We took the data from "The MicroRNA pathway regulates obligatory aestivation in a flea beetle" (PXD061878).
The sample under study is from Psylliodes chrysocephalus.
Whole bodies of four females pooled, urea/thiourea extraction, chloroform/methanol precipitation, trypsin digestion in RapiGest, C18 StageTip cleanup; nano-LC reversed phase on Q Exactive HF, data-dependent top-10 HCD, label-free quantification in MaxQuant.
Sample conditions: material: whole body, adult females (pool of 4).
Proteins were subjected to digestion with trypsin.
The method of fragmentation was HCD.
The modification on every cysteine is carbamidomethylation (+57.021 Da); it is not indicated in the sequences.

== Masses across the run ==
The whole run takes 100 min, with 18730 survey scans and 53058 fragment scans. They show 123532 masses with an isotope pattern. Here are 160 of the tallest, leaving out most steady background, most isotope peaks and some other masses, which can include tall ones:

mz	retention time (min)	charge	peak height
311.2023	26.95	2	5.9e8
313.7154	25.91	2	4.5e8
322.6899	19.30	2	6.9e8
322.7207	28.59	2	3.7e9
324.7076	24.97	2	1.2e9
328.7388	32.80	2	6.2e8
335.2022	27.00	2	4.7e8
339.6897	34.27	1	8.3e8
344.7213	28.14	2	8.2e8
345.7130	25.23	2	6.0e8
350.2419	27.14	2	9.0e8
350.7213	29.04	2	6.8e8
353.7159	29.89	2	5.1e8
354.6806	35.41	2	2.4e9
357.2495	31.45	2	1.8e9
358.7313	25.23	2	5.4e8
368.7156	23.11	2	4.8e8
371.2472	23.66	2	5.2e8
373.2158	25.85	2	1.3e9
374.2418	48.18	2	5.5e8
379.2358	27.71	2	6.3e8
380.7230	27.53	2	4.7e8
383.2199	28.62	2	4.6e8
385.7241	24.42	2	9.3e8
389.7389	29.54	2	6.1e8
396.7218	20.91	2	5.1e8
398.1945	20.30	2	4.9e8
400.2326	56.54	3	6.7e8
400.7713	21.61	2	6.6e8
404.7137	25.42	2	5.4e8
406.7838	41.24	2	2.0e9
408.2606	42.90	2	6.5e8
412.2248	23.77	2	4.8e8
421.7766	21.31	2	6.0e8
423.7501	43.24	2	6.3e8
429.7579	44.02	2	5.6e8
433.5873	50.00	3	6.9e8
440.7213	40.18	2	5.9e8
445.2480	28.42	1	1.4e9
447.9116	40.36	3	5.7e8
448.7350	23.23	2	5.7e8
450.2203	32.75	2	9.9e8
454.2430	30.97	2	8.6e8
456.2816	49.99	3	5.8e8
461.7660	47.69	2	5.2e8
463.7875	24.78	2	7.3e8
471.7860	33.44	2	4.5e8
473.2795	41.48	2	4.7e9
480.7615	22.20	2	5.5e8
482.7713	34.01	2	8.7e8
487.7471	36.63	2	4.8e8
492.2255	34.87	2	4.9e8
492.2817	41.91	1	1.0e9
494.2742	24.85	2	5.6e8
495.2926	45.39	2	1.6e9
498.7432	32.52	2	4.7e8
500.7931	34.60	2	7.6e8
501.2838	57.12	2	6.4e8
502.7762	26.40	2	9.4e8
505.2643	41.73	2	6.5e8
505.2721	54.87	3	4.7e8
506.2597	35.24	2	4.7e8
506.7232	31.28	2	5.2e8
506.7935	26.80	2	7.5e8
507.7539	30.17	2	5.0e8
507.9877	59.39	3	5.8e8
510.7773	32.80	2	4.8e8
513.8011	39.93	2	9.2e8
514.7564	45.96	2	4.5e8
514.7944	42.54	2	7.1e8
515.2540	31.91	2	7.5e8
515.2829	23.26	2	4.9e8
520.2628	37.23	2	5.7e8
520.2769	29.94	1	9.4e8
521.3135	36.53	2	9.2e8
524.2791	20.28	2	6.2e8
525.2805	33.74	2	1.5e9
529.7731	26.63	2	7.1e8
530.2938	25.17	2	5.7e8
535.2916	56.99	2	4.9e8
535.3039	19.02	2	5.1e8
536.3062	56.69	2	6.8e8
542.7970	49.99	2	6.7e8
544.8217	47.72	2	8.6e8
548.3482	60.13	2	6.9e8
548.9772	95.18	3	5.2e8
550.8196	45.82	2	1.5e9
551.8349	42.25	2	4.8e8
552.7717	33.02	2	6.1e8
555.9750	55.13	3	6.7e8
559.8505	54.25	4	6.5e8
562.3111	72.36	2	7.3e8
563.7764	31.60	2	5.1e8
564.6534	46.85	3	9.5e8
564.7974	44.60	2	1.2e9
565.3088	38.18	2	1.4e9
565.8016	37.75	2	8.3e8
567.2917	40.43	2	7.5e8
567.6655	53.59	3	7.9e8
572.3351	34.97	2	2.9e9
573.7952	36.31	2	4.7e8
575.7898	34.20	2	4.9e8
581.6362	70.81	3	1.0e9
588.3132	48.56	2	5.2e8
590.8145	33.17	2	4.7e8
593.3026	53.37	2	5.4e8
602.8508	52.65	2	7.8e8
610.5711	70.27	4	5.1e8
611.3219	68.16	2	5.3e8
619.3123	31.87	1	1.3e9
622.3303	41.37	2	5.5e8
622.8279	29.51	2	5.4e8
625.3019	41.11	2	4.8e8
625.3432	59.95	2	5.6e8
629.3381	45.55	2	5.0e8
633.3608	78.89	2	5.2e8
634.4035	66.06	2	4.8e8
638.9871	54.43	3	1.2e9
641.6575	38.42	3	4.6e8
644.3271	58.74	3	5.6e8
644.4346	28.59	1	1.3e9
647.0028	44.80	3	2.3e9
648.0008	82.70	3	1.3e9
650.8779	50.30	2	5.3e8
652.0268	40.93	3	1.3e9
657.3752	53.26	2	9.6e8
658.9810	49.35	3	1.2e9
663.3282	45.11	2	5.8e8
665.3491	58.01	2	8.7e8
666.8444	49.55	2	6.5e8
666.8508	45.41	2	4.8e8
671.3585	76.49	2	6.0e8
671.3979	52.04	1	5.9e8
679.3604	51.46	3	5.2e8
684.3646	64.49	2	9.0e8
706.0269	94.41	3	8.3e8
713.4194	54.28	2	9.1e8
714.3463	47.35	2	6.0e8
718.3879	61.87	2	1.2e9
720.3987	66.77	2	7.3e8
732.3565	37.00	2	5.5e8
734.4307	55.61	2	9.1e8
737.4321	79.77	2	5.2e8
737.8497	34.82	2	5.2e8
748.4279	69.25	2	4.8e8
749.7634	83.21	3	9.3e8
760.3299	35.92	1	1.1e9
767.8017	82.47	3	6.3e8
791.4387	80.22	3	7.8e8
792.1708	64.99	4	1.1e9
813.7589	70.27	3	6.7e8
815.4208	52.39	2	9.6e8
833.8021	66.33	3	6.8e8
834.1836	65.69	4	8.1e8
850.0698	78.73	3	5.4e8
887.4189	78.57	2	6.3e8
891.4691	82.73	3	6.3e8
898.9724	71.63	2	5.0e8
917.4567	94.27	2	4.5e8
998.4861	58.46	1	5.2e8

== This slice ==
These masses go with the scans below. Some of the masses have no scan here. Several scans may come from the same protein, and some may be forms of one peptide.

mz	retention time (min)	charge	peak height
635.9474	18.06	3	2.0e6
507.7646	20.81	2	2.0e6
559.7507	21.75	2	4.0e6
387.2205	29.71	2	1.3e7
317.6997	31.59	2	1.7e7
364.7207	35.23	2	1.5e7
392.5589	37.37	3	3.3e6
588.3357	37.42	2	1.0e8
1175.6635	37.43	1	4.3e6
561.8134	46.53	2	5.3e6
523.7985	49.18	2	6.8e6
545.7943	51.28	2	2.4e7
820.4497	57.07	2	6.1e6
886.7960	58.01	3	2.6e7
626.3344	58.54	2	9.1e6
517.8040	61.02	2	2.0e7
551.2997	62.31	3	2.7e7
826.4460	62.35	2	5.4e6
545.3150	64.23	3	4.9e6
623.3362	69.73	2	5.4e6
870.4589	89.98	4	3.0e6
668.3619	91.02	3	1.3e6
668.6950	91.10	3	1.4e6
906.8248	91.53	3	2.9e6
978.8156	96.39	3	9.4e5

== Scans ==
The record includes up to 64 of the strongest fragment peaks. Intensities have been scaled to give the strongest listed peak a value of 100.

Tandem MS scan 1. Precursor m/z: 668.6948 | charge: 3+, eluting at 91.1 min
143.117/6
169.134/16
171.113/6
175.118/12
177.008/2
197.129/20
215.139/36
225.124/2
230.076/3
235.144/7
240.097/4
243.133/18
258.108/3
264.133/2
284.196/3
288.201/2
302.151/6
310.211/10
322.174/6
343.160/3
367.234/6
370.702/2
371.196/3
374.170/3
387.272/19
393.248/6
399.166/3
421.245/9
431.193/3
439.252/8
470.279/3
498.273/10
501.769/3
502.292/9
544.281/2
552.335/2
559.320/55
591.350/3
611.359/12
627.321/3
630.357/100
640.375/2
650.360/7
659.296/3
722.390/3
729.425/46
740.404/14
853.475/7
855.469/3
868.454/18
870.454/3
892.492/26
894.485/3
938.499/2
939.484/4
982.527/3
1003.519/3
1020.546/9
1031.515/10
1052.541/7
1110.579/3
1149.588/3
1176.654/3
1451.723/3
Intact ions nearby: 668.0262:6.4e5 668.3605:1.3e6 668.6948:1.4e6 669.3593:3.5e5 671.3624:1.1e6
Matched peaks:
- 175.118: y1 +R
- 288.201: y2 +I
- 387.272: y3 +V
- 502.292: y4 +D
- 559.320: y5 +G
- 630.357: y6 +A
- 729.425: y7 +V
- 892.492: y8 +Y
- 1020.546: y9 +Q
- 1149.588: y10 +E
- 243.133: b2 +EL
- 439.252: b4 +PV
- 552.335: b5 +L
- 740.404: b7 +GM
- 853.475: b8 +L
- 982.527: b9 +E
- 1110.579: b10 +Q
- 1003.519: y9-NH3
- 501.769: y9-H2O^2
- 225.124: b2-H2O
- 322.174: b3-H2O
- 421.245: b4-H2O
- 591.350: b6-H2O
- 722.390: b7-H2O
- 215.139: a2
- 143.117: internal LG-CO
- 169.134: internal PV-CO
- 171.113: internal LG
- 197.129: internal PV
- 240.097: internal EQ-H2O
- 258.108: internal EQ
- 302.151: internal LGM
- 310.211: internal LPV
- 343.160: internal VAGD
- 367.234: internal PVLG
- 431.193: internal GMLE
- 498.273: internal PVLGM
- 611.359: internal PVLGML
Top hit: ELPVLGMLEQYVAGDVIR isolated at M+2
Estimated confidence: very high
Protein: Adenylate kinase 9 (PSYICH_LOCUS1981, A0A9P0G8M0)

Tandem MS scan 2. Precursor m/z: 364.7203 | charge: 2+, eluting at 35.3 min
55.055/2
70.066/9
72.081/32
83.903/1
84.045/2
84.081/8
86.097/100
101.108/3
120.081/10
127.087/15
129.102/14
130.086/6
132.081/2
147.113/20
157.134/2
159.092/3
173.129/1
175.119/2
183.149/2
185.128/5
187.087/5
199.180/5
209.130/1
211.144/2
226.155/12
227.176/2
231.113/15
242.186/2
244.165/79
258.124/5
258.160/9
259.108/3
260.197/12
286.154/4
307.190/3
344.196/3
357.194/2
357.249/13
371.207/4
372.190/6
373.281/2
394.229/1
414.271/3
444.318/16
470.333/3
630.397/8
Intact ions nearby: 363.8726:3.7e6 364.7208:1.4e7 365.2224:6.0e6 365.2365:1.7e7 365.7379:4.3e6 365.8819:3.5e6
Matched peaks:
- 147.113: y1 +K
- 260.197: y2 +I
- 357.249: y3 +P
- 414.271: y4 +G
- 372.190: b4
- 129.102: y1-H2O
- 130.086: y1-NH3
- 242.186: y2-H2O
- 101.108: a1
- 70.066: immonium P
- 84.081: immonium K-NH3
- 86.097: immonium L/I
Top hit: KADGPIK
Estimated confidence: low
Protein: MADF domain-containing protein (PSYICH_LOCUS13768, A0A9P0GL52), if the peptide is right

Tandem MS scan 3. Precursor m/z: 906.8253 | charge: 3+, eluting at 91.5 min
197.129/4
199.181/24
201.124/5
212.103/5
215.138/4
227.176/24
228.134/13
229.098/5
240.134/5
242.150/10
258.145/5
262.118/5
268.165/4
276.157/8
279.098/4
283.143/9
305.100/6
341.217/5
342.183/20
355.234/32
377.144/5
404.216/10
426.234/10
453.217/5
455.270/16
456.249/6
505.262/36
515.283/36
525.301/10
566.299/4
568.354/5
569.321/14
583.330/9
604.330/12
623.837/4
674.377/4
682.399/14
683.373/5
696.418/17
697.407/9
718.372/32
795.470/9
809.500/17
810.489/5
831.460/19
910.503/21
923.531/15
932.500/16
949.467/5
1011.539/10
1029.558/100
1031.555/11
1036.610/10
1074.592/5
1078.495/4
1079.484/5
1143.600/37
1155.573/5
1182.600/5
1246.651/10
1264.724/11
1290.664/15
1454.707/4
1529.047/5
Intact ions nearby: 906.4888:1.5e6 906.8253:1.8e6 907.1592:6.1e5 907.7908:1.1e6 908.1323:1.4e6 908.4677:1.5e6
Matched peaks:
- 276.157: y2 +EK
- 404.216: y3 +Q
- 505.262: y4 +T
- 604.330: y5 +V
- 718.372: y6 +N
- 831.460: y7 +L
- 932.500: y8 +T
- 1029.558: y9 +P
- 515.283: y9^2
- 1143.600: y10 +N
- 1290.664: y11 +F
- 1011.539: y18^2
- 227.176: b2 +IL
- 355.234: b3 +Q
- 583.330: b5 +PM
- 696.418: b6 +L
- 809.500: b7 +L
- 923.531: b9 +GG
- 1036.610: b10 +L
- 1264.724: b12 +LD
- 258.145: y2-H2O
- 566.299: b5-NH3
- 199.181: a2
- 197.129: internal TL-H2O
- 201.124: internal VT
- 212.103: internal NP
- 215.138: internal TL
- 228.134: internal LN
- 242.150: internal LQ
- 262.118: internal FN
- 279.098: internal DY
- 341.217: internal LLGG
- 342.183: internal PML
- 426.234: internal NPTL
- 455.270: internal PMLL
- 525.301: internal PTLNV
Top hit: ILQPMLLGGLLDYFNPTLNVTQEK isolated at M+1
Estimated confidence: very high
Protein: Uncharacterized protein (PSYICH_LOCUS5782, A0A9P0CQY5)

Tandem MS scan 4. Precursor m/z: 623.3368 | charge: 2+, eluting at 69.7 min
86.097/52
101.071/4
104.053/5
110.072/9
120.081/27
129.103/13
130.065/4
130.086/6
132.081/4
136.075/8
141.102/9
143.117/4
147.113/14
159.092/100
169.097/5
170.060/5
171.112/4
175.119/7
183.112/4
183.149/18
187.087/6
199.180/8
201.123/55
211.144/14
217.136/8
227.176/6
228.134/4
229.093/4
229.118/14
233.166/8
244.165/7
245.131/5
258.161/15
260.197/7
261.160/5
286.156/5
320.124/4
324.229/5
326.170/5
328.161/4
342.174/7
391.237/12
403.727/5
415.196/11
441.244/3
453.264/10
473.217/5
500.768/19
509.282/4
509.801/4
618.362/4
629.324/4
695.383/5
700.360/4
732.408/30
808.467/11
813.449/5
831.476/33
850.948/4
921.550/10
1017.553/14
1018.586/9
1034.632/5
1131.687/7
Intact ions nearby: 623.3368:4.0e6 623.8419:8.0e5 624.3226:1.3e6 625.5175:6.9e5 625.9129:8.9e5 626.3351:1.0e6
Matched peaks:
- 147.113: y1 +K
- 260.197: y2 +L
- 391.237: y3 +M
- 618.362: y5 +NI
- 732.408: y6 +N
- 831.476: y7 +V
- 1017.553: y8 +W
- 509.282: y8^2
- 229.118: b2 +DL
- 415.196: b3 +W
- 129.103: y1-H2O
- 130.086: y1-NH3
- 500.768: y8-NH3^2
- 201.123: a2
- 217.136: internal IM-CO
- 228.134: internal NI
- 229.093: internal NN
- 245.131: internal IM
- 258.161: internal WV-CO
- 286.156: internal WV
- 328.161: internal VNN
- 342.174: internal NNI
- 441.244: internal VNNI
- 473.217: internal NNIM
- 86.097: immonium L/I
- 104.053: immonium M
- 159.092: immonium W
Top hit: DLWVNNIMLK
Estimated confidence: very high
Protein: CHK kinase-like domain-containing protein (PSYICH_LOCUS1681, A0A9P0G8F4)

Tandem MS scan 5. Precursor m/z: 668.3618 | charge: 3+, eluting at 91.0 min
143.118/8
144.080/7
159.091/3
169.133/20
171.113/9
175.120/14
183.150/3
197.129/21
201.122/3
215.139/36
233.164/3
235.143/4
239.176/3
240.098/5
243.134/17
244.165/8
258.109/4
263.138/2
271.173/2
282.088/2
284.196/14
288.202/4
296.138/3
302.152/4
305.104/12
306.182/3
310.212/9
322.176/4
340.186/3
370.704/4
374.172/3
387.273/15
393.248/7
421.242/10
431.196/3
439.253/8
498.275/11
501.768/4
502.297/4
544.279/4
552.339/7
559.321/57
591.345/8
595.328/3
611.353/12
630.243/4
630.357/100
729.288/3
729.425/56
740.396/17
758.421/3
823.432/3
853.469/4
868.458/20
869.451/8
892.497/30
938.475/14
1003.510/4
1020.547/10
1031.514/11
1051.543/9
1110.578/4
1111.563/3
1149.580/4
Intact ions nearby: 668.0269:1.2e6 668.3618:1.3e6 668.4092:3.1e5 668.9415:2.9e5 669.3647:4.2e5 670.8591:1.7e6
Matched peaks:
- 175.120: y1 +R
- 288.202: y2 +I
- 387.273: y3 +V
- 502.297: y4 +D
- 559.321: y5 +G
- 630.357: y6 +A
- 729.425: y7 +V
- 892.497: y8 +Y
- 1020.547: y9 +Q
- 1149.580: y10 +E
- 243.134: b2 +EL
- 340.186: b3 +P
- 439.253: b4 +V
- 552.339: b5 +L
- 740.396: b7 +GM
- 853.469: b8 +L
- 1110.578: b10 +EQ
- 271.173: y2-NH3
- 1003.510: y9-NH3
- 501.768: y9-H2O^2
- 823.432: y15-NH3^2
- 322.176: b3-H2O
- 421.242: b4-H2O
- 591.345: b6-H2O
- 215.139: a2
- 143.118: internal LG-CO
- 169.133: internal PV-CO
- 171.113: internal LG
- 197.129: internal PV
- 235.143: internal YV-CO
- 240.098: internal EQ-H2O
- 258.109: internal EQ
- 263.138: internal YV
- 302.152: internal LGM
- 310.212: internal LPV
- 374.172: internal MLE
- 431.196: internal GMLE
- 498.275: internal PVLGM
- 611.353: internal PVLGML
Top hit: ELPVLGMLEQYVAGDVIR isolated at M+1
Estimated confidence: very high
Protein: Adenylate kinase 9 (PSYICH_LOCUS1981, A0A9P0G8M0)

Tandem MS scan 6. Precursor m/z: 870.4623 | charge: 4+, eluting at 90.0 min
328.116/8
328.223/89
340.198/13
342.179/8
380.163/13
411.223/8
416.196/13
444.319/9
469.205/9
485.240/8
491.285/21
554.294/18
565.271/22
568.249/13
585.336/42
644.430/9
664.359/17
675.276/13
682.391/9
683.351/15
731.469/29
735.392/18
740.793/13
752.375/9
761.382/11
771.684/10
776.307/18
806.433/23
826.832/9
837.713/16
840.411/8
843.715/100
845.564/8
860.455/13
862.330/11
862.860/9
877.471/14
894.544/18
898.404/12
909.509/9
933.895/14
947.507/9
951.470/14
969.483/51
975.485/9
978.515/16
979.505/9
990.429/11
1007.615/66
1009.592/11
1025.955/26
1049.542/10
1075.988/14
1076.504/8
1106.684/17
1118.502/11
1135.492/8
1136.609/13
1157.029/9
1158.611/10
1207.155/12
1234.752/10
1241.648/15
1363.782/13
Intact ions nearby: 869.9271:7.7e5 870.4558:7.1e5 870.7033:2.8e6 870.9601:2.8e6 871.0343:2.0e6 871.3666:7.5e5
Matched peaks:
- 444.319: y4
- 644.430: y6 +SL
- 731.469: y7 +S
- 1007.615: y9 +YI
- 1106.684: y10 +V
- 1234.752: y11 +Q
- 1363.782: y12 +E
- 682.391: y12^2
- 1158.611: y22^2
- 1207.155: y23^2 +P
- 416.196: b5
- 683.351: b8 +PGL
- 969.483: b11 +SQA
- 752.375: b9-H2O
- 951.470: b11-H2O
- 411.223: internal PVVD
- 554.294: internal PGLSQA
Top hit: LGGGMPGLSQAPPPSDAPVVDTAEQVYISSLALLK
Estimated confidence: high
Protein: 26S proteasome non-ATPase regulatory subunit 14 (PSYICH_LOCUS10305, A0A9P0CV26)

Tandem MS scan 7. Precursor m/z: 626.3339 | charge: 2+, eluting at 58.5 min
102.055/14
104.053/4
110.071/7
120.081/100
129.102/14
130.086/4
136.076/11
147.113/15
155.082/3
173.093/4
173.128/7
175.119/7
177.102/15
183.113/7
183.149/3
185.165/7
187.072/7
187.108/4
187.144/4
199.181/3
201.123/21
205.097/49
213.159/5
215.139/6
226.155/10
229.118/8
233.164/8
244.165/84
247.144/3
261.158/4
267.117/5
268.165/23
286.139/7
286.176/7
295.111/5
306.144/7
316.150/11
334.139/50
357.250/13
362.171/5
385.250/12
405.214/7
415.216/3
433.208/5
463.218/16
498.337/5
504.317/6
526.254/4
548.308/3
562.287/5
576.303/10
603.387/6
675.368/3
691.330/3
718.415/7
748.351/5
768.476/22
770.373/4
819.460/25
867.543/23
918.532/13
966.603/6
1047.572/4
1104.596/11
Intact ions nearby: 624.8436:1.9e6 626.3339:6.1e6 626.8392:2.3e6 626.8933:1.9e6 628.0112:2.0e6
Matched peaks:
- 147.113: y1 +K
- 244.165: y2 +P
- 357.250: y3 +I
- 504.317: y4 +F
- 603.387: y5 +V
- 718.415: y6 +D
- 819.460: y7 +T
- 918.532: y8 +V
- 1047.572: y9 +E
- 1104.596: y10 +G
- 205.097: b2 +FG
- 334.139: b3 +E
- 433.208: b4 +V
- 748.351: b7 +TDV
- 129.102: y1-H2O
- 130.086: y1-NH3
- 226.155: y2-H2O
- 177.102: a2
- 306.144: a3
- 405.214: a4
- 173.128: internal VT-CO
- 183.113: internal VT-H2O
- 187.072: internal GE
- 201.123: internal VT
- 229.118: internal EV
- 233.164: internal FI-CO
- 247.144: internal VF
- 261.158: internal FI
- 286.139: internal GEV
- 316.150: internal VTD
- 362.171: internal DVF
- 415.216: internal VTDV
- 463.218: internal TDVF
- 102.055: immonium E
- 120.081: immonium F
Top hit: FGEVTDVFIPK
Estimated confidence: very high
Protein: TAR DNA-binding protein 43 (PSYICH_LOCUS3023, A0A9P0G9W1)

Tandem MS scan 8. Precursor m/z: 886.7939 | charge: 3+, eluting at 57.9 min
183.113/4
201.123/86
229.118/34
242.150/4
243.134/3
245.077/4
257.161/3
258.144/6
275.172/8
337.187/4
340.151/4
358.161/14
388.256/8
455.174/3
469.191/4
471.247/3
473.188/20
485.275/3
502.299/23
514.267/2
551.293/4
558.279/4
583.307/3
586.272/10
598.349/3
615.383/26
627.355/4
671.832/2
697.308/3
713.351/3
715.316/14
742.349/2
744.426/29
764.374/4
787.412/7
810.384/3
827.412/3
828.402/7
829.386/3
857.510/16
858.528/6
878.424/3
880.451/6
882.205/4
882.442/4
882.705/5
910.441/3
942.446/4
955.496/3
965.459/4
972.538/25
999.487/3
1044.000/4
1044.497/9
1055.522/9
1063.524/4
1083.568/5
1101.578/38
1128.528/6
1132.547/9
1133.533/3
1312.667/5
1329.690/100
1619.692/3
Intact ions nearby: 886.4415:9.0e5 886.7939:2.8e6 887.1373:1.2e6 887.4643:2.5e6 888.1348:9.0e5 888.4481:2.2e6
Matched peaks:
- 275.172: y2 +VR[Deamidated]
- 388.256: y3 +L
- 243.134: b2 +LE
- 257.161: y2-H2O
- 258.144: y2-NH3
- 1329.690: p^2
Top hit: LELNWNCQLANAKKTNSTPSLVR[Deamidated]
Estimated confidence: very low
Other candidates: LELN[Deamidated]WNCQLANAKKTNSTPSLVR (very low)
The site of the modification is ambiguous.
Protein: Uncharacterized protein (PSYICH_LOCUS5782, A0A9P0CQY5), if the peptide is right

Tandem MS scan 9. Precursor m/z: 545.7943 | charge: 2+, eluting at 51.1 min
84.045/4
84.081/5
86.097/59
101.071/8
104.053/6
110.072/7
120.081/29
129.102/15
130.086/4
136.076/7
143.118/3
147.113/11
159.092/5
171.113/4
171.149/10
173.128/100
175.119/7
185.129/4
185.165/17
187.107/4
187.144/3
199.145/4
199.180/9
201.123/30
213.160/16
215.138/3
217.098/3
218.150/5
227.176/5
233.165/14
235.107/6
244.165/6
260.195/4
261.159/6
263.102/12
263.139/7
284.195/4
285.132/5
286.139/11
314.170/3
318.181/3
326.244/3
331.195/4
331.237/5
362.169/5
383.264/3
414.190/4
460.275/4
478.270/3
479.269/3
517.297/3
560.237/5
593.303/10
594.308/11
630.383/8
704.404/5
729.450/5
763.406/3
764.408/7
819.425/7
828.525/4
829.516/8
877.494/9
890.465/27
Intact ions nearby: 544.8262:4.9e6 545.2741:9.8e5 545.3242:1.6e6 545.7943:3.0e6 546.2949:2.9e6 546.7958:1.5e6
Matched peaks:
- 147.113: y1 +K
- 218.150: y2 +A
- 331.237: y3 +L
- 460.275: y4 +E
- 704.404: y6 +ML
- 819.425: y7 +D
- 890.465: y8 +A
- 201.123: b2 +TV
- 129.102: y1-H2O
- 130.086: y1-NH3
- 173.128: a2
- 244.165: a3
- 143.118: internal VA-CO
- 171.113: internal VA
- 185.129: internal LA
- 286.139: internal VAD
- 314.170: internal ELA
- 84.045: immonium E-H2O
- 84.081: immonium K-NH3
- 86.097: immonium L/I
- 104.053: immonium M
Top hit: TVADMLELAK
Estimated confidence: very high
Protein: 26S proteasome non-ATPase regulatory subunit 14 (PSYICH_LOCUS10305, A0A9P0CV26)

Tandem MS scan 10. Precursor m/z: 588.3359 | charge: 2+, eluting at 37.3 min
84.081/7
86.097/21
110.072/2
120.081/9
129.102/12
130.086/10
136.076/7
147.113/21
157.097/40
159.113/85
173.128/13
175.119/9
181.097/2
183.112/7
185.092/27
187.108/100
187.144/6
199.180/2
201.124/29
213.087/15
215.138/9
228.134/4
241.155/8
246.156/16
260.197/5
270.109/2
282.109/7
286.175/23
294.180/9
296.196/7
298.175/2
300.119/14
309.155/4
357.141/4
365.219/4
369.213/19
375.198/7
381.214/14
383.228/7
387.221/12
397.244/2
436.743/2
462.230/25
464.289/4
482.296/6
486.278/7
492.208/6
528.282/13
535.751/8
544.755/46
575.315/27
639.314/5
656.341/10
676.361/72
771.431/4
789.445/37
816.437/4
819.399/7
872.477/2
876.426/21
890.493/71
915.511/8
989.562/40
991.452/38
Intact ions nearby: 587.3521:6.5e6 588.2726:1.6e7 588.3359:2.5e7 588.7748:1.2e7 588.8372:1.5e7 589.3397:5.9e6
Matched peaks:
- 175.119: y1 +R
- 246.156: y2 +A
- 375.198: y3 +E
- 462.230: y4 +S
- 575.315: y5 +I
- 676.361: y6 +T
- 789.445: y7 +L
- 890.493: y8 +T
- 989.562: y9 +V
- 187.108: b2 +SV
- 286.175: b3 +V
- 387.221: b4 +T
- 771.431: y7-H2O
- 872.477: y8-H2O
- 436.743: y8-H2O^2
- 486.278: y9-H2O^2
- 369.213: b4-H2O
- 482.296: b5-H2O
- 159.113: a2
- 173.128: internal VT-CO
- 183.112: internal VT-H2O
- 187.144: internal TL-CO
- 201.124: internal VT
- 215.138: internal TL
- 86.097: immonium L/I
Top hit: SVVTLTISEAR
Estimated confidence: very high
Protein: Ig-like domain-containing protein (PSYICH_LOCUS10778, A0A9P0GGZ8)

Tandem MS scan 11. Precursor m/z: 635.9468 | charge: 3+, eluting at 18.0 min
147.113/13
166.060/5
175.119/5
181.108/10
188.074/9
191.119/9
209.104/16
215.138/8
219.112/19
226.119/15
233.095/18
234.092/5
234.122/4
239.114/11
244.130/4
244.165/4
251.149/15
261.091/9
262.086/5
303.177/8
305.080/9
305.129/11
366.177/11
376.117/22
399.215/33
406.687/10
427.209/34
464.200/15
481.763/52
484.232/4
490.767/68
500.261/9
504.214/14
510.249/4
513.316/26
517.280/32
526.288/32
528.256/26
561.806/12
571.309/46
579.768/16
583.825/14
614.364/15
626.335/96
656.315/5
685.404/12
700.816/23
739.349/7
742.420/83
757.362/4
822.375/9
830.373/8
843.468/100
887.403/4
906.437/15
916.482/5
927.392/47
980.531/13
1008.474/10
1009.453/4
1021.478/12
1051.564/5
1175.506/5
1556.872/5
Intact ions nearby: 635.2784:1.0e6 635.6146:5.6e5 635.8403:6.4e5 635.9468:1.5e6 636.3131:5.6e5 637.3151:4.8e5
Matched peaks: -
Top hit: none found

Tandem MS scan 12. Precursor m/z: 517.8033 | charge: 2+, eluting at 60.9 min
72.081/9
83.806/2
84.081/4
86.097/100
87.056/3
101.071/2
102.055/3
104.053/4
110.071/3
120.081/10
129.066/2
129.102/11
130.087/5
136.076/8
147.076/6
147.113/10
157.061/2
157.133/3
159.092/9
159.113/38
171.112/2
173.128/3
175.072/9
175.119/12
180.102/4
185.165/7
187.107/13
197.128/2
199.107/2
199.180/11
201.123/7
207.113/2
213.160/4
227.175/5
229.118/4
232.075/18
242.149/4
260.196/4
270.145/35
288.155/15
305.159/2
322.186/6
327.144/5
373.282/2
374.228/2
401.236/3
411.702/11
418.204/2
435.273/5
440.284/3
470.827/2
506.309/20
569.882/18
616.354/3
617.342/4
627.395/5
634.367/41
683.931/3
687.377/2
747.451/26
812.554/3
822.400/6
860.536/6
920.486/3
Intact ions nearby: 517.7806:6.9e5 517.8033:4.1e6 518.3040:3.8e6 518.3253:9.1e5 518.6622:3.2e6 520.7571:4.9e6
Matched peaks:
- 175.119: y1 +R
- 322.186: y2 +F
- 435.273: y3 +L
- 506.309: y4 +A
- 634.367: y5 +Q
- 747.451: y6 +I
- 374.228: y6^2
- 860.536: y7 +L
- 175.072: b2 +SS
- 288.155: b3 +L
- 401.236: b4 +I
- 305.159: y2-NH3
- 617.342: y5-NH3
- 157.061: b2-H2O
- 270.145: b3-H2O
- 147.076: a2
- 173.128: internal SL-CO
- 199.180: internal LI-CO
- 201.123: internal SL
- 227.175: internal LI
- 242.149: internal IQ
- 86.097: immonium L/I
- 101.071: immonium Q
- 120.081: immonium F
Top hit: SSLIQALFR
Estimated confidence: moderate
Other candidates: SSIIQALFR (very low)
The I/L forms fit the peaks equally well.
Protein: Uncharacterized protein (PSYICH_LOCUS5782, A0A9P0CQY5)

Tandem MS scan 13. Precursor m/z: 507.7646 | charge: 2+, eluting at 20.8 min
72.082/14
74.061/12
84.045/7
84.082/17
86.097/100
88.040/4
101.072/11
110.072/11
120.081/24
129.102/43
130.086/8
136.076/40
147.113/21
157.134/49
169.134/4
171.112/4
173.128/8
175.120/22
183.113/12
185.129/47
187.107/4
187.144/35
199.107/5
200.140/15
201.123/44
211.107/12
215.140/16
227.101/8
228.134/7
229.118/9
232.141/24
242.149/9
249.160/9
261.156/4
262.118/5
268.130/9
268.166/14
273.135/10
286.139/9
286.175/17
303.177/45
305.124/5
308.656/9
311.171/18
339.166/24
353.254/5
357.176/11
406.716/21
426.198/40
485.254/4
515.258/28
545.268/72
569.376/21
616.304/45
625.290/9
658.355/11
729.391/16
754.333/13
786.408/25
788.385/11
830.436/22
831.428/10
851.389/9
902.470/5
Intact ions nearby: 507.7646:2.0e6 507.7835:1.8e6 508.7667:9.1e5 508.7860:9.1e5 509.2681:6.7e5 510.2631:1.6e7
Matched peaks:
- 175.120: y1 +R
- 232.141: y2 +G
- 545.268: y5 +PTD
- 273.135: y5^2
- 658.355: y6 +I
- 729.391: y7 +A
- 786.408: y8 +G
- 229.118: b2 +EV
- 286.139: b3 +G
- 357.176: b4 +A
- 211.107: b2-H2O
- 268.130: b3-H2O
- 339.166: b4-H2O
- 201.123: a2
- 228.134: internal VGA
- 242.149: internal GAI
- 72.082: immonium V
- 74.061: immonium T
- 84.045: immonium E-H2O
- 86.097: immonium L/I
- 88.040: immonium D
Top hit: EVGAIPTDGR
Estimated confidence: very high
Protein: Small ribosomal subunit protein mS31 (PSYICH_LOCUS6676, A0A9P0GDX9)

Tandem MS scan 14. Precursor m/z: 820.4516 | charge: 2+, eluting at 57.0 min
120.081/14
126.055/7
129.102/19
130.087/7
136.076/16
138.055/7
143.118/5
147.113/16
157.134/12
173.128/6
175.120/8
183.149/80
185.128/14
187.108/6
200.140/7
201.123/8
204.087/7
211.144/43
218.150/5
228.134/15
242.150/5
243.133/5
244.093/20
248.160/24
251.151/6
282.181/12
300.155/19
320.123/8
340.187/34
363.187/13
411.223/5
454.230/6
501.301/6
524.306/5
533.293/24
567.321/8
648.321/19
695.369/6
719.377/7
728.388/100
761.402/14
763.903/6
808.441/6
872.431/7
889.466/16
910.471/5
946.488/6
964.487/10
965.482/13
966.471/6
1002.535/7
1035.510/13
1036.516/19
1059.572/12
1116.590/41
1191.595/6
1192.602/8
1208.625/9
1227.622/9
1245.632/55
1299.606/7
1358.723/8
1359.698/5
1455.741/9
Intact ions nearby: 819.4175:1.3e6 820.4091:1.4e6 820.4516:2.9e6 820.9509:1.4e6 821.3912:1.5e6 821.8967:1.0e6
Matched peaks:
- 147.113: y1 +K
- 248.160: y2 +T
- 363.187: y3 +D
- 533.293: y5 +GI
- 648.321: y6 +D
- 761.402: y7 +I
- 889.466: y8 +Q
- 1002.535: y9 +I
- 1059.572: y10 +G
- 1116.590: y11 +G
- 1245.632: y12 +E
- 1358.723: y13 +I
- 728.388: y14^2 +P
- 763.903: y15^2 +A
- 185.128: b2 +LA
- 282.181: b3 +P
- 524.306: b5 +IE
- 129.102: y1-H2O
- 130.087: y1-NH3
- 872.431: y8-NH3
- 1227.622: y12-H2O
- 719.377: y14-H2O^2
- 157.134: a2
- 183.149: internal PI-CO
- 211.144: internal PI
- 228.134: internal GGI
- 242.150: internal IQ
- 243.133: internal IE
- 244.093: internal EGG
- 300.155: internal IEG
- 340.187: internal PIE
- 411.223: internal APIE
- 454.230: internal PIEGG
Top hit: LAPIEGGIQIDGIDTK
Estimated confidence: very high
Protein: Uncharacterized protein (PSYICH_LOCUS5782, A0A9P0CQY5)

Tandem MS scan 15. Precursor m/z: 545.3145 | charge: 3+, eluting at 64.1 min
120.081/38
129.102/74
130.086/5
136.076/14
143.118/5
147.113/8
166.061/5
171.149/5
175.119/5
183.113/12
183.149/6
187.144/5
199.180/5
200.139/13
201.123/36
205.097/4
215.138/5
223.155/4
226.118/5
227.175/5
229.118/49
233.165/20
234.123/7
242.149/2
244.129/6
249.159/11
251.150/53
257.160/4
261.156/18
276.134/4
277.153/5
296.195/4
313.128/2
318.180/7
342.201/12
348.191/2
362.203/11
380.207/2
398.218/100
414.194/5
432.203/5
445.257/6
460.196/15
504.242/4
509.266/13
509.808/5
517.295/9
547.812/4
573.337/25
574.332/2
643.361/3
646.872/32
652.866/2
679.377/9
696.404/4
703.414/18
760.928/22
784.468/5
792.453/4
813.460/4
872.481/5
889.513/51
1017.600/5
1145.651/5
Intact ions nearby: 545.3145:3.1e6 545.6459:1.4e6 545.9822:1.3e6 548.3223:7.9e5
Matched peaks:
- 147.113: y1 +K
- 261.156: y2 +N
- 362.203: y3 +T
- 509.266: y4 +F
- 679.377: y6 +GI
- 792.453: y7 +L
- 889.513: y8 +P
- 445.257: y8^2
- 1017.600: y9 +K
- 573.337: y11^2 +GA
- 646.872: y12^2 +F
- 703.414: y13^2 +L
- 760.928: y14^2 +D
- 229.118: b2 +ID
- 342.201: b3 +L
- 129.102: y1-H2O
- 130.086: y1-NH3
- 244.129: y2-NH3
- 872.481: y8-NH3
- 201.123: a2
- 200.139: internal AK
- 205.097: internal FG
- 257.160: internal GAK
- 276.134: internal FGA
- 318.180: internal LFG
- 120.081: immonium F
Top hit: IDLFGAKPLGIFTNK
Estimated confidence: very high
Protein: Small ribosomal subunit protein mS31 (PSYICH_LOCUS6676, A0A9P0GDX9)

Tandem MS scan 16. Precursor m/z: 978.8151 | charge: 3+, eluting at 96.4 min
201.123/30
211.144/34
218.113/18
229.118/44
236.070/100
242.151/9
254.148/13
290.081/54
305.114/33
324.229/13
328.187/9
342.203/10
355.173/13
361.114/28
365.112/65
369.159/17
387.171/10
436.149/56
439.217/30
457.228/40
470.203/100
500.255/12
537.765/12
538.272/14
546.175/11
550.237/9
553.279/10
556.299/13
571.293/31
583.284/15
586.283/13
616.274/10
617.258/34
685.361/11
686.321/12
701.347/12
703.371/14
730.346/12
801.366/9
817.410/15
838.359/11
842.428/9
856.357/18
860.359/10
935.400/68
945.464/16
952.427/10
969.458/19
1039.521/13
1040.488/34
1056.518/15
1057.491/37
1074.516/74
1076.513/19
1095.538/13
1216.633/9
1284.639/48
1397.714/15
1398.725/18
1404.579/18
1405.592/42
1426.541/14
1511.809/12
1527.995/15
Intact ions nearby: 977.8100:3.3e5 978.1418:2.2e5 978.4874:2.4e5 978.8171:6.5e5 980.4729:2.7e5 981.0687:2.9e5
Matched peaks: -
Top hit: unknown

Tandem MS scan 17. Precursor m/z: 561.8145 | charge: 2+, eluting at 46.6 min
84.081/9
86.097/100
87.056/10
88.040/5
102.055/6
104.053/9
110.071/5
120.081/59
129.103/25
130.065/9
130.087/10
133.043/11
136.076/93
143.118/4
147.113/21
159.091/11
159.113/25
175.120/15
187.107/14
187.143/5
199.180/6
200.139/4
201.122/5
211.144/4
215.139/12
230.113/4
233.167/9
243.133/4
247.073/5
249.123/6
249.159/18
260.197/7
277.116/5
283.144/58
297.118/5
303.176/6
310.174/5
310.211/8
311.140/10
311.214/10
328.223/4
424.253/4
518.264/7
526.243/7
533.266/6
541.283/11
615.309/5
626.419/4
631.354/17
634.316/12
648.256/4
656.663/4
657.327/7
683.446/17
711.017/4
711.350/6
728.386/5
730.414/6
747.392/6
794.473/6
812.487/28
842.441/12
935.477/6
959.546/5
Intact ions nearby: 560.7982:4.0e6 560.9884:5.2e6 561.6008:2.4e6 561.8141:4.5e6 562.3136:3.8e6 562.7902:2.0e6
Matched peaks:
- 147.113: y1 +K
- 260.197: y2 +L
- 626.419: y6
- 683.446: y7 +G
- 812.487: y8 +E
- 959.546: y9 +F
- 311.140: b2 +YF
- 129.103: y1-H2O
- 130.087: y1-NH3
- 794.473: y8-H2O
- 283.144: a2
- 211.144: internal PL
- 249.123: internal FE-CO
- 277.116: internal FE
- 310.211: internal PLV
- 84.081: immonium K-NH3
- 86.097: immonium L/I
- 102.055: immonium E
- 120.081: immonium F
- 136.076: immonium Y
Top hit: YFEGGPLVLK
Estimated confidence: high
Protein: Uncharacterized protein (PSYICH_LOCUS5782, A0A9P0CQY5)
Likely also present: TRLEDLNLVLNQTR/3 at m/z 562.32, with y1 175.120, y4 518.264, b5 615.309, y5 631.354, b7 842.441

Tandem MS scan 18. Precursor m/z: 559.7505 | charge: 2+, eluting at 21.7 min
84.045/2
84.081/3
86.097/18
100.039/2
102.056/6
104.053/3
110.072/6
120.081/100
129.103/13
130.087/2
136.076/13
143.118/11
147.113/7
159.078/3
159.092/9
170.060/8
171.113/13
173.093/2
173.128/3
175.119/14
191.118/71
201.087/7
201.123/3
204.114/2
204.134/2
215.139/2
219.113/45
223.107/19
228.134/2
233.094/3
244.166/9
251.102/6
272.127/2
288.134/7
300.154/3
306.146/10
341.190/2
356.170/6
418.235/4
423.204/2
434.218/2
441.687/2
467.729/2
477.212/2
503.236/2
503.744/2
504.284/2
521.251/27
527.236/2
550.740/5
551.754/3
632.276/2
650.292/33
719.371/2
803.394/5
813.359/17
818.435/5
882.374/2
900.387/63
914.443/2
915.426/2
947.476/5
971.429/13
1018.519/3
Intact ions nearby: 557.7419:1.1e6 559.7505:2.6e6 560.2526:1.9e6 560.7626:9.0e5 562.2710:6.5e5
Matched peaks:
- 175.119: y1 +R
- 434.218: y3 +QM
- 521.251: y4 +S
- 650.292: y5 +E
- 813.359: y6 +Y
- 900.387: y7 +S
- 971.429: y8 +A
- 219.113: b2 +FA
- 306.146: b3 +S
- 503.236: y4-H2O
- 632.276: y5-H2O
- 882.374: y7-H2O
- 441.687: y7-H2O^2
- 477.212: y8-H2O^2
- 288.134: b3-H2O
- 191.118: a2
- 550.740: p-H2O^2
- 223.107: internal SY-CO
- 233.094: internal SY-H2O
- 251.102: internal SY
- 84.045: immonium E-H2O
- 102.056: immonium E
- 104.053: immonium M
- 120.081: immonium F
- 136.076: immonium Y
Top hit: FASYESQMR
Estimated confidence: very high
Protein: TAR DNA-binding protein 43 (PSYICH_LOCUS3023, A0A9P0G9W1)

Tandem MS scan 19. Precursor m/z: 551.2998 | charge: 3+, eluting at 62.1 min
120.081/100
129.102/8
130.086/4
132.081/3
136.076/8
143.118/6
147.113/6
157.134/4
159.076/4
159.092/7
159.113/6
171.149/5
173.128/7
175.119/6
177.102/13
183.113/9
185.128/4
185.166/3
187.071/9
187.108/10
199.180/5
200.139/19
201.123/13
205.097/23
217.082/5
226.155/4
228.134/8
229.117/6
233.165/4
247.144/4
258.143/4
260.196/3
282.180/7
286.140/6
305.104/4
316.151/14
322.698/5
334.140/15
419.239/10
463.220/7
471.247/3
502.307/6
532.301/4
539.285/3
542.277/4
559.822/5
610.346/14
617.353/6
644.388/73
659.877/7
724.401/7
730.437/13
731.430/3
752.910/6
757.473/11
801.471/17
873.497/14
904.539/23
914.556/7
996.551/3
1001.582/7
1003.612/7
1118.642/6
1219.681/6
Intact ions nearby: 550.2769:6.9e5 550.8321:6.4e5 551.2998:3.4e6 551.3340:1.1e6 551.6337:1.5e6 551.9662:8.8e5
Compared with scan 7, this peptide measures about 400.22 Da heavier. The peaks in common include that scan's b2 and b3. Shifted by that mass: that scan's y2 to 644.388 (y5 here), y3 to 757.473 (y6 here), y4 to 904.539 (y7 here), y5 to 1003.612 (y8 here), y6 to 1118.642 (y9 here).
Matched peaks:
- 175.119: y1 +R
- 419.239: y3 +PF
- 644.388: y5 +PK
- 322.698: y5^2
- 757.473: y6 +I
- 904.539: y7 +F
- 1003.612: y8 +V
- 502.307: y8^2
- 1118.642: y9 +D
- 559.822: y9^2
- 1219.681: y10 +T
- 610.346: y10^2
- 659.877: y11^2 +V
- 724.401: y12^2 +E
- 752.910: y13^2 +G
- 205.097: b2 +FG
- 334.140: b3 +E
- 177.102: a2
- 159.076: internal GE-CO
- 173.128: internal VT-CO
- 183.113: internal VT-H2O
- 187.071: internal GE
- 201.123: internal VT
- 217.082: internal TD
- 226.155: internal PK
- 229.117: internal EV
- 247.144: internal VF
- 286.140: internal GEV
- 316.151: internal VTD
- 463.220: internal TDVF
- 120.081: immonium F
Top hit: FGEVTDVFIPKPFR
Estimated confidence: very high
Protein: TAR DNA-binding protein 43 (PSYICH_LOCUS3023, A0A9P0G9W1)

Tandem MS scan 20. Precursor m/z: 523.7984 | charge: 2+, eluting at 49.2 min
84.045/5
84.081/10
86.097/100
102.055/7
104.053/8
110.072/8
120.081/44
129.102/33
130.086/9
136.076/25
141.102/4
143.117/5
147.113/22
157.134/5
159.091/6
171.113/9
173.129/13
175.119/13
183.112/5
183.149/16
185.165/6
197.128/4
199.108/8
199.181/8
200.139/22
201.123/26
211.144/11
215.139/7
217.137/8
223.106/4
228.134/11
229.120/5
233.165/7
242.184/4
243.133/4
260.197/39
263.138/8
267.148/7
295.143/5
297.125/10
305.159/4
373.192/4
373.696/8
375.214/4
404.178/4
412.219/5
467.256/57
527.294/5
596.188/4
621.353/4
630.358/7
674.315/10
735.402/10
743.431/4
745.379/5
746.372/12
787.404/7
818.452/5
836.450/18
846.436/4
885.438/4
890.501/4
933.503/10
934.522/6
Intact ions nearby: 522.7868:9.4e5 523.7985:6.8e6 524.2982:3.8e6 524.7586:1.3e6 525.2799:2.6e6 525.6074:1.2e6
Matched peaks:
- 147.113: y1 +K
- 260.197: y2 +L
- 735.402: y6
- 836.450: y7 +T
- 933.503: y8 +P
- 467.256: y8^2
- 211.144: b2 +LP
- 787.404: b7
- 129.102: y1-H2O
- 130.086: y1-NH3
- 242.184: y2-H2O
- 183.149: a2
- 171.113: internal PT-CO
- 199.108: internal PT
- 201.123: internal DL-CO
- 229.120: internal DL
- 412.219: internal PTNV
- 674.315: internal PTNVFD
- 84.081: immonium K-NH3
- 86.097: immonium L/I
- 120.081: immonium F
Top hit: LPTNVFDLK
Estimated confidence: very high
Protein: Cytochrome P450 (PSYICH_LOCUS547, A0A9P0G5T6)

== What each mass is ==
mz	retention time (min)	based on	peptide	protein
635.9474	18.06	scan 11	unassigned	-
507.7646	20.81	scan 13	EVGAIPTDGR	Small ribosomal subunit protein mS31 (A0A9P0GDX9)
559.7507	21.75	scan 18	FASYESQMR	TAR DNA-binding protein 43 (A0A9P0G9W1)
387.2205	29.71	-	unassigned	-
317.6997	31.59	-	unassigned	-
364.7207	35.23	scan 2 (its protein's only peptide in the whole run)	KADGPIK (uncertain)	MADF domain-containing protein (A0A9P0GL52), if the peptide is right (rests on one peptide)
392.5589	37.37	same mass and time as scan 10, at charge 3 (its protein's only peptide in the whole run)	SVVTLTISEAR	Ig-like domain-containing protein (A0A9P0GGZ8) (rests on one peptide)
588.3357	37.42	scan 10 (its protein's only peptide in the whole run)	SVVTLTISEAR	Ig-like domain-containing protein (A0A9P0GGZ8) (rests on one peptide)
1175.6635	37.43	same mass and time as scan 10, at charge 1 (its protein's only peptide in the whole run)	SVVTLTISEAR	Ig-like domain-containing protein (A0A9P0GGZ8) (rests on one peptide)
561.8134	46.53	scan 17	YFEGGPLVLK	Uncharacterized protein (A0A9P0CQY5)
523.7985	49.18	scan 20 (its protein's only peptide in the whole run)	LPTNVFDLK	Cytochrome P450 (A0A9P0G5T6) (rests on one peptide)
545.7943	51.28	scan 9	TVADMLELAK	26S proteasome non-ATPase regulatory subunit 14 (A0A9P0CV26)
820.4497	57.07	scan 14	LAPIEGGIQIDGIDTK	Uncharacterized protein (A0A9P0CQY5)
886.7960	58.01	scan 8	LELNWNCQLANAKKTNSTPSLVR[Deamidated] (only a guess)	Uncharacterized protein (A0A9P0CQY5), if the peptide is right
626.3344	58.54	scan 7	FGEVTDVFIPK	TAR DNA-binding protein 43 (A0A9P0G9W1)
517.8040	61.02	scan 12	SSLIQALFR (I or L uncertain)	Uncharacterized protein (A0A9P0CQY5)
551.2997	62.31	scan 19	FGEVTDVFIPKPFR	TAR DNA-binding protein 43 (A0A9P0G9W1)
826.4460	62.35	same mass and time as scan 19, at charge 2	FGEVTDVFIPKPFR	TAR DNA-binding protein 43 (A0A9P0G9W1)
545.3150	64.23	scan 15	IDLFGAKPLGIFTNK	Small ribosomal subunit protein mS31 (A0A9P0GDX9)
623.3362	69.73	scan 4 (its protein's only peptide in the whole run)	DLWVNNIMLK	CHK kinase-like domain-containing protein (A0A9P0G8F4) (rests on one peptide)
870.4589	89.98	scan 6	LGGGMPGLSQAPPPSDAPVVDTAEQVYISSLALLK	26S proteasome non-ATPase regulatory subunit 14 (A0A9P0CV26)
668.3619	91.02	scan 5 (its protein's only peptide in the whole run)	ELPVLGMLEQYVAGDVIR isolated at M+1	Adenylate kinase 9 (A0A9P0G8M0) (rests on one peptide)
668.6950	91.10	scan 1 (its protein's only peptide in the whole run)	ELPVLGMLEQYVAGDVIR isolated at M+2	Adenylate kinase 9 (A0A9P0G8M0) (rests on one peptide)
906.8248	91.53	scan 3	ILQPMLLGGLLDYFNPTLNVTQEK isolated at M+1	Uncharacterized protein (A0A9P0CQY5)
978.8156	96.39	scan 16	unassigned	-

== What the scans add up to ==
- Scans 3, 12, 14 and 17: 4 peptides of Uncharacterized protein (PSYICH_LOCUS5782, A0A9P0CQY5). These scans cover residues 108-131, 1076-1085 and 1108-1132 of its 1325 residues. Scan 8 may belong here too.
- Scans 6 and 9: 2 peptides of 26S proteasome non-ATPase regulatory subunit 14 (PSYICH_LOCUS10305, A0A9P0CV26). These scans cover residues 7-41 and 245-254 of its 311 residues.
- Scans 7, 18 and 19: 3 peptides of TAR DNA-binding protein 43 (PSYICH_LOCUS3023, A0A9P0G9W1). These scans cover residues 156-164 and 217-230 of its 455 residues.
- Scans 13 and 15: 2 peptides of Small ribosomal subunit protein mS31 (PSYICH_LOCUS6676, A0A9P0GDX9). These scans cover residues 231-245 and 368-377 of its 386 residues.